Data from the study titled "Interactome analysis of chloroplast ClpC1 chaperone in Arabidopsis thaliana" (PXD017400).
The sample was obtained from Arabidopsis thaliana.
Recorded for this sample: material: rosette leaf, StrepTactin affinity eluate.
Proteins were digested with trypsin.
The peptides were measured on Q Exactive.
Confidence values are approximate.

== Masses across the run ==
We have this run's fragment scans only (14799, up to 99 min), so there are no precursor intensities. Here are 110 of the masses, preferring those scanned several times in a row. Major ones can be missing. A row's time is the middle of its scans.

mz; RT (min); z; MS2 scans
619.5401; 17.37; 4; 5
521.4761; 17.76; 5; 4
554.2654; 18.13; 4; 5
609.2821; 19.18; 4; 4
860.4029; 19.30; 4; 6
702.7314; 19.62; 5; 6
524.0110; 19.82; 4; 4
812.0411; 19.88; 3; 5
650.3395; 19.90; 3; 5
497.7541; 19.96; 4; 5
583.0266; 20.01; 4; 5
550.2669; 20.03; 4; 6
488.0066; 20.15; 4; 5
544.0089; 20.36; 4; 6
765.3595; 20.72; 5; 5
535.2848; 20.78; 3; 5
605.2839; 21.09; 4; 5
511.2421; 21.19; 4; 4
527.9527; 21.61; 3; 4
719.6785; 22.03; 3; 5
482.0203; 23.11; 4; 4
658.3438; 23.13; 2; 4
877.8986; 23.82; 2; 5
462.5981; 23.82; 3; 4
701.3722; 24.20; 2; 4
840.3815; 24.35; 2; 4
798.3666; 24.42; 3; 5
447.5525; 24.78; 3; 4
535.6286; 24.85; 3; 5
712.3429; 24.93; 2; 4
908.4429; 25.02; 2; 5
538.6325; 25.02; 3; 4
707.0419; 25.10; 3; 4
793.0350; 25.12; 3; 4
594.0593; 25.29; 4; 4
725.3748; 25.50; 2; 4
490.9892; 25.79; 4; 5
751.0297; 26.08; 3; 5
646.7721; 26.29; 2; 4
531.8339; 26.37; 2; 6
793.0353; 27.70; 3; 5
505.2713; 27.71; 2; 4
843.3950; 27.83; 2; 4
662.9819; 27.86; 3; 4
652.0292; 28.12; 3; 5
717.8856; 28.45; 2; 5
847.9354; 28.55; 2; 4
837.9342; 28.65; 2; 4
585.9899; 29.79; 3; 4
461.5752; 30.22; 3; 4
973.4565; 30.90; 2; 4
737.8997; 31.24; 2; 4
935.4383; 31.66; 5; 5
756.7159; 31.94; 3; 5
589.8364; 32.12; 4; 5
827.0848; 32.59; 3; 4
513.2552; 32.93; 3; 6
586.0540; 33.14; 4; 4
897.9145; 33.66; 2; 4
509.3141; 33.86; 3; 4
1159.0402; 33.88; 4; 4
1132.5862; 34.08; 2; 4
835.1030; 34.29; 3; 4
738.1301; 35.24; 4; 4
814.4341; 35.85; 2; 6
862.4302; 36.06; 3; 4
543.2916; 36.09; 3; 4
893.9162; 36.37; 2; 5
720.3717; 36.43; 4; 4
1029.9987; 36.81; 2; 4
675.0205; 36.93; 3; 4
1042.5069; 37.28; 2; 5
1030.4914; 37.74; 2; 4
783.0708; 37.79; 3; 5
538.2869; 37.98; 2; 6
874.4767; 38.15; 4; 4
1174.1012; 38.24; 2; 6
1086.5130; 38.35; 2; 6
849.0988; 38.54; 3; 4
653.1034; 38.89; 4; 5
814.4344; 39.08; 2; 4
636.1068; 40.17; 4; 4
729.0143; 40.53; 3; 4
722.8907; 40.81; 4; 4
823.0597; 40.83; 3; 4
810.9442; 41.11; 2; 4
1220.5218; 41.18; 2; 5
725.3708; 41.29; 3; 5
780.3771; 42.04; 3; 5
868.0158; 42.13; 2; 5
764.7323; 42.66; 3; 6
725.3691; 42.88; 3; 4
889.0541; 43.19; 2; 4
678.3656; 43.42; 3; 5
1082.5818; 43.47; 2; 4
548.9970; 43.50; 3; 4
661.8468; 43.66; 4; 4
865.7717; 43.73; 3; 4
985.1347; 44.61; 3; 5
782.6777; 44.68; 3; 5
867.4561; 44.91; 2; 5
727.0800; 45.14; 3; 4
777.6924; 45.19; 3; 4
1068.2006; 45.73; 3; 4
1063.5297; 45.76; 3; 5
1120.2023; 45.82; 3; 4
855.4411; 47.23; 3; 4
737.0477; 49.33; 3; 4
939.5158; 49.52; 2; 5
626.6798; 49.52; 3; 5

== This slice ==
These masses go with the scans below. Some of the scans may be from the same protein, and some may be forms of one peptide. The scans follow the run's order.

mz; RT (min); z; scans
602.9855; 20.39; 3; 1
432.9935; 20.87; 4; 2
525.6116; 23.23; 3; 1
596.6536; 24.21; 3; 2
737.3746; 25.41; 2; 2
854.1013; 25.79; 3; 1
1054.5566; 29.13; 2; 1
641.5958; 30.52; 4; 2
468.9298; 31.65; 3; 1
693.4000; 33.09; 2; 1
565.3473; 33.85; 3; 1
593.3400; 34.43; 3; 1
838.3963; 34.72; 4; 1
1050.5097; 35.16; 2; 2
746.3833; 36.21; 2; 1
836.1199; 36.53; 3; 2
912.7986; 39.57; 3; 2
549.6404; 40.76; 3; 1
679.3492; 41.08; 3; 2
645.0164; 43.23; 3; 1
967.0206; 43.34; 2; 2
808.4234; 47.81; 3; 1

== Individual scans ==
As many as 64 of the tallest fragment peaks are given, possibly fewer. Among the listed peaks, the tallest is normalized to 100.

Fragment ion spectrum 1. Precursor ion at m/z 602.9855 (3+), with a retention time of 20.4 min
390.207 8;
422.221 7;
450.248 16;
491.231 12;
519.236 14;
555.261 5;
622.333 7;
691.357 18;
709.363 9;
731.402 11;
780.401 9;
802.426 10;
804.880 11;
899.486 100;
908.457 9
Suggested sequence: VHNASLSAQPALVENEK
Estimated probability: 0.99
What each peak is: y4 519.236; y6 731.402; y7 802.426; y8 899.486; y8++ 450.248; b4 422.221; b6 622.333; b7 709.363; b8 780.401; b9 908.457; b5-H2O 491.231; b7-H2O 691.357

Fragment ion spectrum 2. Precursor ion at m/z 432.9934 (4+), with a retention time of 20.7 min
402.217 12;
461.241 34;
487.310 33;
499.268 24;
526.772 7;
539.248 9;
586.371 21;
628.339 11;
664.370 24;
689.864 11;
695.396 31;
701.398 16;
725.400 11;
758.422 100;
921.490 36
Suggested sequence: C(cam)VK(me)PPVIYGDVSRPK
Estimated probability: 0.85
What each peak is: y4 487.310; y5 586.371; y6 701.398; y7 758.422; y8 921.490; y8++ 461.241; y12++ 664.370; b3 402.217; b4 499.268; b6 695.396

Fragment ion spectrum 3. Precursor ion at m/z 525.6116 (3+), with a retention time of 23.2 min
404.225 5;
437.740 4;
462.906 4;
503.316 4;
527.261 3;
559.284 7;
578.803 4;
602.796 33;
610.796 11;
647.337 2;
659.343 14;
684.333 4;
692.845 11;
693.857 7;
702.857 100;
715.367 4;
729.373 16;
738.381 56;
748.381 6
Suggested sequence: VASLSNELSVERDR
Estimated probability: 0.90
What each peak is: y7++ 437.740; y9++ 559.284; y10++ 602.796; y11++ 659.343; y12++ 702.857; y13++ 738.381; y12-H2O++ 693.857; y13-H2O++ 729.373

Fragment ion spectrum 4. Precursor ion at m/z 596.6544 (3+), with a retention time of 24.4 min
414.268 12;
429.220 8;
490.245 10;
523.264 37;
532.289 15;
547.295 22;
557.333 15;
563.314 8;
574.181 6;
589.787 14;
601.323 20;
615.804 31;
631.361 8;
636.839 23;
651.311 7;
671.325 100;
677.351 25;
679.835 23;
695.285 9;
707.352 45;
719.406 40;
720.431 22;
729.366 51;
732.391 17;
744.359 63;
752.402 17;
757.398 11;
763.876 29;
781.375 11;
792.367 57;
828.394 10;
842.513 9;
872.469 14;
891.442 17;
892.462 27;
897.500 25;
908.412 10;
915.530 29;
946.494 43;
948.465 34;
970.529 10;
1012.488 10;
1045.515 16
Suggested sequence: SVKVTIDPGVDNSDTLK
Estimated probability: 0.90
What each peak is: y5 563.314; y6 677.351; y7 792.367; y8 891.442; y9 948.465; y10 1045.515; y10++ 523.264; b4 414.268; b9 897.500; b11-H2O++ 547.295

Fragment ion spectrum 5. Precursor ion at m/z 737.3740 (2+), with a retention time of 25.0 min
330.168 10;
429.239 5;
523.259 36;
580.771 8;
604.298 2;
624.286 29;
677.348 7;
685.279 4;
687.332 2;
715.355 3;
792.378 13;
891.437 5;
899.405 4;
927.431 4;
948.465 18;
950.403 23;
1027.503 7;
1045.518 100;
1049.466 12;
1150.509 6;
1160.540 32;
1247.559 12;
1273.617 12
Compared with scan 4, this peptide measures about 314.21 Da lighter. Shared peaks include scan 4's y6, y7, y8, y9, y10 and y10++.
Suggested sequence: VTIDPGVDNSDTLK
Estimated probability: 0.90
What each peak is: y6 677.348; y7 792.378; y8 891.437; y9 948.465; y10 1045.518; y10++ 523.259; y11 1160.540; y11++ 580.771; y12 1273.617; b4 429.239; y10-H2O 1027.503; internal-TID 330.168

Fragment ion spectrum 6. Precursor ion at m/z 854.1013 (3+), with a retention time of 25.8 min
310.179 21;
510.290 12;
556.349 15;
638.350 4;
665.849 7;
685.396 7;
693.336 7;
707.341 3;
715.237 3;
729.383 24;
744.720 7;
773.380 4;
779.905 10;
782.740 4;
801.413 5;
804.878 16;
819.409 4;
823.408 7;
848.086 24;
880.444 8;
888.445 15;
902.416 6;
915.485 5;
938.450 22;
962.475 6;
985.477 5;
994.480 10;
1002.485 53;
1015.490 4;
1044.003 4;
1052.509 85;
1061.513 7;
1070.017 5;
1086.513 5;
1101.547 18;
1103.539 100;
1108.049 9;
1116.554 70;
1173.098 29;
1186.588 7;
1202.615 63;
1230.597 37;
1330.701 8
Suggested sequence: SQIKVETEGEEKVTNSYQSIYK
Estimated probability: 0.99
What each peak is: y2 310.179; y4 510.290; y5 638.350; y6 801.413; y7 888.445; y8 1002.485; y9 1103.539; y10 1202.615; y11 1330.701; y11++ 665.849; y14++ 823.408; y16++ 938.450; y18++ 1052.509; y19++ 1116.554; y20++ 1173.098; b5 556.349; b6 685.396; b8 915.485; b10 1101.547; b11 1230.597; b13++ 729.383; b14++ 779.905; b16++ 880.444; y8-NH3 985.477; y9-NH3 1086.513; y18-NH3++ 1044.003; y19-NH3++ 1108.049; p-H2O+++ 848.086

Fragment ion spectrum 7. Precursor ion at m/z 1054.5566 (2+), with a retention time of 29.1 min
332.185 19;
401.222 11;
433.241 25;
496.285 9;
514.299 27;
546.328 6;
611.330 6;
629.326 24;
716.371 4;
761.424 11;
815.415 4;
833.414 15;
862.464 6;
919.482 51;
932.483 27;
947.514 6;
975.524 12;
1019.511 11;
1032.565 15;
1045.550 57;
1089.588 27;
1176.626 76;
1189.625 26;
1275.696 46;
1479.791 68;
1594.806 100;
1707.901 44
Suggested sequence: GTGGKIDGFVSGIGTGGTITGAGK
Estimated probability: 0.99
What each peak is: y5 433.241; y6 546.328; y9 761.424; y10 862.464; y11 919.482; y12 1032.565; y13 1089.588; y14 1176.626; y15 1275.696; y17 1479.791; y18 1594.806; y19 1707.901; y22++ 975.524; b5 401.222; b6 514.299; b7 629.326; b9 833.414; b10 932.483; b11 1019.511; b13 1189.625; b6-H2O 496.285; b9-H2O 815.415; p-H2O++ 1045.550

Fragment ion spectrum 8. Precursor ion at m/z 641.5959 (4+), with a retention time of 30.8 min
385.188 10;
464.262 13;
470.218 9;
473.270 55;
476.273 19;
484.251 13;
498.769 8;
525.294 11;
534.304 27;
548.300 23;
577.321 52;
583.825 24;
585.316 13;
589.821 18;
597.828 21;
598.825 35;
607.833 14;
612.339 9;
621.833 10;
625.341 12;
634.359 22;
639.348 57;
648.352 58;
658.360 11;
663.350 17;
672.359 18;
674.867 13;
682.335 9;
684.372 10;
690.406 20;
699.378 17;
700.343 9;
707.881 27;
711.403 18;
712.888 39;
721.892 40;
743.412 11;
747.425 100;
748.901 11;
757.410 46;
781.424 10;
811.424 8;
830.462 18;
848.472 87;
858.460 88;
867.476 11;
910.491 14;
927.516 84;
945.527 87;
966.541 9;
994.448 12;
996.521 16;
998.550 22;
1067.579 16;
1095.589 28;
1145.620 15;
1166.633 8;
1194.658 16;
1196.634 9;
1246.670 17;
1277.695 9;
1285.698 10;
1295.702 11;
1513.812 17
Suggested sequence: not identified

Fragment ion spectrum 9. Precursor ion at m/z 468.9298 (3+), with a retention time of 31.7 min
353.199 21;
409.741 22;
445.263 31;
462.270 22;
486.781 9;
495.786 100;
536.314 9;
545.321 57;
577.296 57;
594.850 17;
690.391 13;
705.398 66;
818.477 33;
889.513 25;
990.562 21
Suggested sequence: ESVVTALKDSLSR
Estimated probability: 0.99
What each peak is: y4 462.270; y5 577.296; y6 705.398; y6++ 353.199; y7 818.477; y7++ 409.741; y8 889.513; y8++ 445.263; y9 990.562; y9++ 495.786; y10++ 545.321; y11++ 594.850; y9-H2O++ 486.781; y10-H2O++ 536.314

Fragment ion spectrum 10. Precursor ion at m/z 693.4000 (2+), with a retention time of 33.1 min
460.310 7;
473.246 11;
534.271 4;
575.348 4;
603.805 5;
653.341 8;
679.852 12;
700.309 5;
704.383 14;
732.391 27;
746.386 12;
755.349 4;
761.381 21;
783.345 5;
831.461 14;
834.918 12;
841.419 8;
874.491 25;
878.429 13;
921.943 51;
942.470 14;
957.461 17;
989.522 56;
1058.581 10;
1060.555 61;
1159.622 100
Suggested sequence: IIVADGIEDVTIK
Estimated probability: 0.99
What each peak is: y4 460.310; y5 575.348; y6 704.383; y8 874.491; y9 989.522; y10 1060.555; y11 1159.622

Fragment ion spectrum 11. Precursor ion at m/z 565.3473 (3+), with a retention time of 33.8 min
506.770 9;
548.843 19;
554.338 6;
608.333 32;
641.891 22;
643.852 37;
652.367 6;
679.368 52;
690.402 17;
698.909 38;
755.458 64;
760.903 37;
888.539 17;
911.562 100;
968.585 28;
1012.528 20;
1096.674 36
Suggested sequence: AILNSVK(cam)PELLQALK
Estimated probability: 0.30
Competing matches: AILNSVKPE(cam)LLQALK 0.05
The peaks do not settle the modification site.
What each peak is, assuming the first: y8 911.562; y9 1096.674; y9++ 548.843; y11++ 641.891; y12++ 698.909; y13++ 755.458; y12-NH3++ 690.402; internal-PELLQA 652.367

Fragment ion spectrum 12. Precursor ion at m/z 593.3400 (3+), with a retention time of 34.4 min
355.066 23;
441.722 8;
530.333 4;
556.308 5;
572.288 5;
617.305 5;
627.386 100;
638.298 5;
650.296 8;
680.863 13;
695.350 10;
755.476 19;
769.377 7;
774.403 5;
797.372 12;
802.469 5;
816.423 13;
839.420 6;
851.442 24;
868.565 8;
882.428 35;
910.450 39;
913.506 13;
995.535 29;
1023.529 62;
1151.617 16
Suggested sequence: SSGFRDFLLKPELLR
Estimated probability: 0.99
What each peak is: y4 530.333; y5 627.386; y6 755.476; y7 868.565; y13++ 802.469; b6 650.296; b7 797.372; b8 910.450; b9 1023.529; b10 1151.617; a9 995.535

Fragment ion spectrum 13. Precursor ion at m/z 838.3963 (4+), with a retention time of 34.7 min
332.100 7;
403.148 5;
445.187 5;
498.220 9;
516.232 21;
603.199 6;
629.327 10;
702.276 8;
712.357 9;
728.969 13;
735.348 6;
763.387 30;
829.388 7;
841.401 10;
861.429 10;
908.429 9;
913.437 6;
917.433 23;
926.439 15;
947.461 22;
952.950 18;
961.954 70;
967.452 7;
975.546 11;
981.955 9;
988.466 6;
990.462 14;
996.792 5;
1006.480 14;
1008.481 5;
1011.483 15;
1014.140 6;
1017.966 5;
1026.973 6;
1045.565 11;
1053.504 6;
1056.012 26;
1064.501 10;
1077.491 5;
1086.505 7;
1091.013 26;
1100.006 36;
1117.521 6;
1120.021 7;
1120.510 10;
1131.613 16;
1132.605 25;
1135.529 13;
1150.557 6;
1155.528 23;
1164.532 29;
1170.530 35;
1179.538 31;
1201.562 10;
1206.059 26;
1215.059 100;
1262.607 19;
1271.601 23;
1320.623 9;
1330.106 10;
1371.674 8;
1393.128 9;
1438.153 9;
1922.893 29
Suggested sequence: unknown

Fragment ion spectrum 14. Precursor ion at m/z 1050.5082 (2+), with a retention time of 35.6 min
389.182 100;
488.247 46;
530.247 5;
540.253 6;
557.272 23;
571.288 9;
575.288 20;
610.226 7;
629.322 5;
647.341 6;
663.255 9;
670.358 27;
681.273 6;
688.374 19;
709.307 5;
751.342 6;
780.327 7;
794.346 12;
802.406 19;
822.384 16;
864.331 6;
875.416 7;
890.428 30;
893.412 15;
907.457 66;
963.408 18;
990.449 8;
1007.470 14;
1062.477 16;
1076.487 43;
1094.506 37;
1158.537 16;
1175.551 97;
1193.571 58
Suggested sequence: not identified

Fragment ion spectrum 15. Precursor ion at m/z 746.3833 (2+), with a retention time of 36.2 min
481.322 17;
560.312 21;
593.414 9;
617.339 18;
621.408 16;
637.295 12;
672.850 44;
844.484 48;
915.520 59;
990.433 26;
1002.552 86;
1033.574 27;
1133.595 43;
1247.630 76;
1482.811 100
Suggested sequence: FPNMSAGAVDLLEK
Estimated probability: 0.99
What each peak is: y8 844.484; y9 915.520; y10 1002.552; y11 1133.595; y12 1247.630; y13++ 672.850; b10 990.433

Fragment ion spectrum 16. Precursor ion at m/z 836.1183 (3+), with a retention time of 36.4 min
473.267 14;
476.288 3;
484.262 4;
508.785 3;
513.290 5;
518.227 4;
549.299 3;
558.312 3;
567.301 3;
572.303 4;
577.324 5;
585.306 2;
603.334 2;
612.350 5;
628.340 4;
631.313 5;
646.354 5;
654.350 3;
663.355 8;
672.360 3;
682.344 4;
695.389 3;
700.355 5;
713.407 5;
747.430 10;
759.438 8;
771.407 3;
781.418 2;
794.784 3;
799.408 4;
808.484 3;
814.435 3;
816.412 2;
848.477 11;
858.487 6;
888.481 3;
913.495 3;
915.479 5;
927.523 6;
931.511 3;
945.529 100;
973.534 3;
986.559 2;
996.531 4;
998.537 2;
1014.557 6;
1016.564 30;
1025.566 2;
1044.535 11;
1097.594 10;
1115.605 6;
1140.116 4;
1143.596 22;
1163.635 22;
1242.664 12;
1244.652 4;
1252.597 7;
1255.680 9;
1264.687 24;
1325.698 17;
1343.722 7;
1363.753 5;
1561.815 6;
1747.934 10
Suggested sequence: VETGMIKPGMVVTFAPTGLTTEVK
Estimated probability: 0.99
What each peak is: y5 577.324; y7 747.430; y8 848.477; y9 945.529; y9++ 473.267; y10 1016.564; y10++ 508.785; y11 1163.635; y12 1264.687; y13 1363.753; y17 1747.934; b5 518.227; b6 631.313; b9 913.495; b10 1044.535; b11 1143.596; b11++ 572.303; b12 1242.664; b13 1343.722; b13++ 672.360; b15 1561.815; b15++ 781.418; y9-H2O 927.523; y19-NH3++ 986.559; b13-H2O 1325.698; b13-H2O++ 663.355; a11 1115.605; internal-PGMVV 484.262; internal-PGMVVT 585.306

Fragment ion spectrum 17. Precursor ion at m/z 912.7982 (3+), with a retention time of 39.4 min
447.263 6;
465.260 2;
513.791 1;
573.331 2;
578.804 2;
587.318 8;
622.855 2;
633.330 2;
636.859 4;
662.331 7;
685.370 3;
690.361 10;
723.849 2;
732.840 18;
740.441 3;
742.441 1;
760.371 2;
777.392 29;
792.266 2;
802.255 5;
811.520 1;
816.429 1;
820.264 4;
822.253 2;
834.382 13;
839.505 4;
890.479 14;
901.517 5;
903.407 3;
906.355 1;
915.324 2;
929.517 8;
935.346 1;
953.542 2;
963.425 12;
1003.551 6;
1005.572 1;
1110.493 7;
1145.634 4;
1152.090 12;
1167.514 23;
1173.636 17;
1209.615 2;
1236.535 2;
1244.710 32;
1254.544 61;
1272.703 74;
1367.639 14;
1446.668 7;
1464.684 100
Suggested sequence: VGYNPDK(me3)IPFVPISGFEGDNMIER
Estimated probability: 0.85
What each peak is: y5 662.331; y7 834.382; y8 963.425; y9 1110.493; y10 1167.514; y11 1254.544; y12 1367.639; y13 1464.684; y13++ 732.840; y20++ 1152.090; b7 816.429; b8 929.517; b8++ 465.260; b9++ 513.791; b10 1173.636; b10++ 587.318; b11 1272.703; b11++ 636.859; y11-H2O 1236.535; y13-H2O 1446.668; b10-NH3++ 578.804; a8 901.517; a10 1145.634; a11 1244.710; internal-PDK(me3)IPF 740.441

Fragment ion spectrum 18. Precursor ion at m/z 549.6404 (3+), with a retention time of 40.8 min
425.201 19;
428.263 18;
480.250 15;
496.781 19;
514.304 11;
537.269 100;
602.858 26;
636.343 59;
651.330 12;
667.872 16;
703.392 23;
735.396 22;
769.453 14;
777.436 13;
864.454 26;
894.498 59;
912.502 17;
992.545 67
Suggested sequence: ELAELVKEVVGFEGK
Estimated probability: 0.99
What each peak is: y4 480.250; y5 537.269; y6 636.343; y7 735.396; y8 864.454; y9 992.545; y9++ 496.781; y11++ 602.858; b8 912.502; b4-H2O 425.201; b8-H2O 894.498

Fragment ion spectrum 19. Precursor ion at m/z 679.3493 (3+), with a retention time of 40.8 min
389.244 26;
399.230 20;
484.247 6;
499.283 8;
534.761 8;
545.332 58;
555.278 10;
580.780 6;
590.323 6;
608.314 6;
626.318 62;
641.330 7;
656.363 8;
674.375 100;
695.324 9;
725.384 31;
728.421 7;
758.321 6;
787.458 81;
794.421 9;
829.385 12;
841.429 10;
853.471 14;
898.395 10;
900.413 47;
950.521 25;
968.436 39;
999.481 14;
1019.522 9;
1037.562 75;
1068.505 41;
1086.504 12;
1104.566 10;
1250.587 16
Suggested sequence: (pyro)-QYPEKEAAVSYLEGVIEK
Estimated probability: 0.99
What each peak is: y3 389.244; y5 545.332; y6 674.375; y7 787.458; y8 950.521; y9 1037.562; b7 829.385; b8 900.413; b9 999.481; b10 1086.504; y6-H2O 656.363; b10-H2O 1068.505; b10-H2O++ 534.761; internal-PEKEA 555.278; internal-PEKEAA 626.318

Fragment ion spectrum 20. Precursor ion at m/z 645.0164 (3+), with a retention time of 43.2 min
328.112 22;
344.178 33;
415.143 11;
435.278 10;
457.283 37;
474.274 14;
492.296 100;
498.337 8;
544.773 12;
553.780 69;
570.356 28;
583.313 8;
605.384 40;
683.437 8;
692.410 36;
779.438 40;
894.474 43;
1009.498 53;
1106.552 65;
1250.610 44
Suggested sequence: LITELIGSPDDSSLGFLR
Estimated probability: 0.99
What each peak is: y3 435.278; y4 492.296; y5 605.384; y6 692.410; y7 779.438; y8 894.474; y9 1009.498; y10 1106.552; y10++ 553.780; y12 1250.610; b5 570.356; b6 683.437; y10-H2O++ 544.773

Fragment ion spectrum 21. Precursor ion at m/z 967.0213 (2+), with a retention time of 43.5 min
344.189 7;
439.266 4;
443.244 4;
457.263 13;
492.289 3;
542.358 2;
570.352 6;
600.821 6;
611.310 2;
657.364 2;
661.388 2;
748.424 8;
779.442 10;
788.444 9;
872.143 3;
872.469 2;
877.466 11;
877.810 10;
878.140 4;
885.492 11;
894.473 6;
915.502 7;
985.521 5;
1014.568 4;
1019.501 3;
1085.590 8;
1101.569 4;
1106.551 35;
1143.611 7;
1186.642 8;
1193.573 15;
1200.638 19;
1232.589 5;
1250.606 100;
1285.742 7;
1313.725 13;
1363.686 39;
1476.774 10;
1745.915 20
The same neutral mass as scan 20, at another charge and at about the same time. Recurring here: scan 20's b5, y4, y7, y8, y10 and y12.
Suggested sequence: LITELIGSPDDSSLGFLR
Estimated probability: 0.90
What each peak is: y4 492.289; y7 779.442; y8 894.473; y10 1106.551; y11 1193.573; y12 1250.606; y13 1363.686; y14 1476.774; b4 457.263; b5 570.352; y12-H2O 1232.589; a5 542.358

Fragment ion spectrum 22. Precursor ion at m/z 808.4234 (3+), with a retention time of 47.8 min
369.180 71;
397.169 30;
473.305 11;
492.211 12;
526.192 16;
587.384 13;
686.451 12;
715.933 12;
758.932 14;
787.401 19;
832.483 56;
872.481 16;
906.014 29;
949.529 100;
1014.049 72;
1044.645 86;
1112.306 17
Suggested sequence: (pyro)-QADVESFFSQEKPVYVILAAAK
Estimated probability: 0.90
What each peak is: y5 473.305; y10 1044.645; y14++ 758.932; y15++ 832.483; y16++ 906.014; y17++ 949.529; y18++ 1014.049; b4 397.169; a4 369.180; internal-FSQE 492.211

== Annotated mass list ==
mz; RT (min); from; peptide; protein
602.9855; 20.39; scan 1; VHNASLSAQPALVENEK; RPN9B
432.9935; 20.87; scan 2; C(cam)VK(me)PPVIYGDVSRPK; MS1 (or a close relative)
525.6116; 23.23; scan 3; VASLSNELSVERDR; GrpE protein homolog (Q9XQC7)
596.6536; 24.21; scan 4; SVKVTIDPGVDNSDTLK; GFA2
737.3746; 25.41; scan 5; VTIDPGVDNSDTLK; GFA2
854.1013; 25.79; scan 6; SQIKVETEGEEKVTNSYQSIYK; GrpE protein homolog (Q9XQC7)
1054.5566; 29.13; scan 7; GTGGKIDGFVSGIGTGGTITGAGK; OASA1
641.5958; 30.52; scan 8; not assigned; -
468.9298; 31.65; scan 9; ESVVTALKDSLSR; At1g06690
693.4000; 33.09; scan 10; IIVADGIEDVTIK; PDK
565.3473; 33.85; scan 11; AILNSVK(cam)PELLQALK (only a guess); ATPA, if the peptide is right
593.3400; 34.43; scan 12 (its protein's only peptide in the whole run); SSGFRDFLLKPELLR; RH56 (rests on one peptide)
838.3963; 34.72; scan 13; not assigned; -
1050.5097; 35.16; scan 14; not assigned; -
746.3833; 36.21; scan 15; FPNMSAGAVDLLEK; MPK4
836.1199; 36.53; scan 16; VETGMIKPGMVVTFAPTGLTTEVK; A1
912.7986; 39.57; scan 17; VGYNPDK(me3)IPFVPISGFEGDNMIER; A1
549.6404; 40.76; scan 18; ELAELVKEVVGFEGK; GER1
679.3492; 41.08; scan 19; (pyro)-QYPEKEAAVSYLEGVIEK; RPN9B
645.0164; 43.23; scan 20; LITELIGSPDDSSLGFLR; MPK4 (or a close relative)
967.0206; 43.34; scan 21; LITELIGSPDDSSLGFLR; MPK4 (or a close relative)
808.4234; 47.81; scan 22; (pyro)-QADVESFFSQEKPVYVILAAAK; GER1

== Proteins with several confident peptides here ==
- Scans 1 and 19: 2 peptides of 26S proteasome non-ATPase regulatory subunit 13 homolog B (RPN9B, Q8GYA6). These scans cover residues 85-102 and 259-275 of its 386 residues.
- Scans 3 and 6: 2 peptides of GrpE protein homolog (EMB1241, Q9XQC7). These scans cover residues 152-165 and 211-232 of its 326 residues.
- Scans 4 and 5: 2 peptides of Chaperone protein dnaJ GFA2, mitochondrial (GFA2, Q8GWW8). These scans cover residues 305-321 of its 456 residues.
- Scans 15, 20 and 21: 2 peptides of Mitogen-activated protein kinase 4 (MPK4, Q39024). These scans cover residues 255-272 and 295-308 of its 376 residues. 1 of the peptides could also come from a close relative.
- Scans 16 and 17: 2 peptides of Elongation factor 1-alpha 1 (A1, P0DH99). These scans cover residues 181-204 and 255-278 of its 449 residues.
- Scans 18 and 22: 2 peptides of GDP-L-fucose synthase 1 (GER1, O49213). These scans cover residues 57-78 and 259-273 of its 323 residues.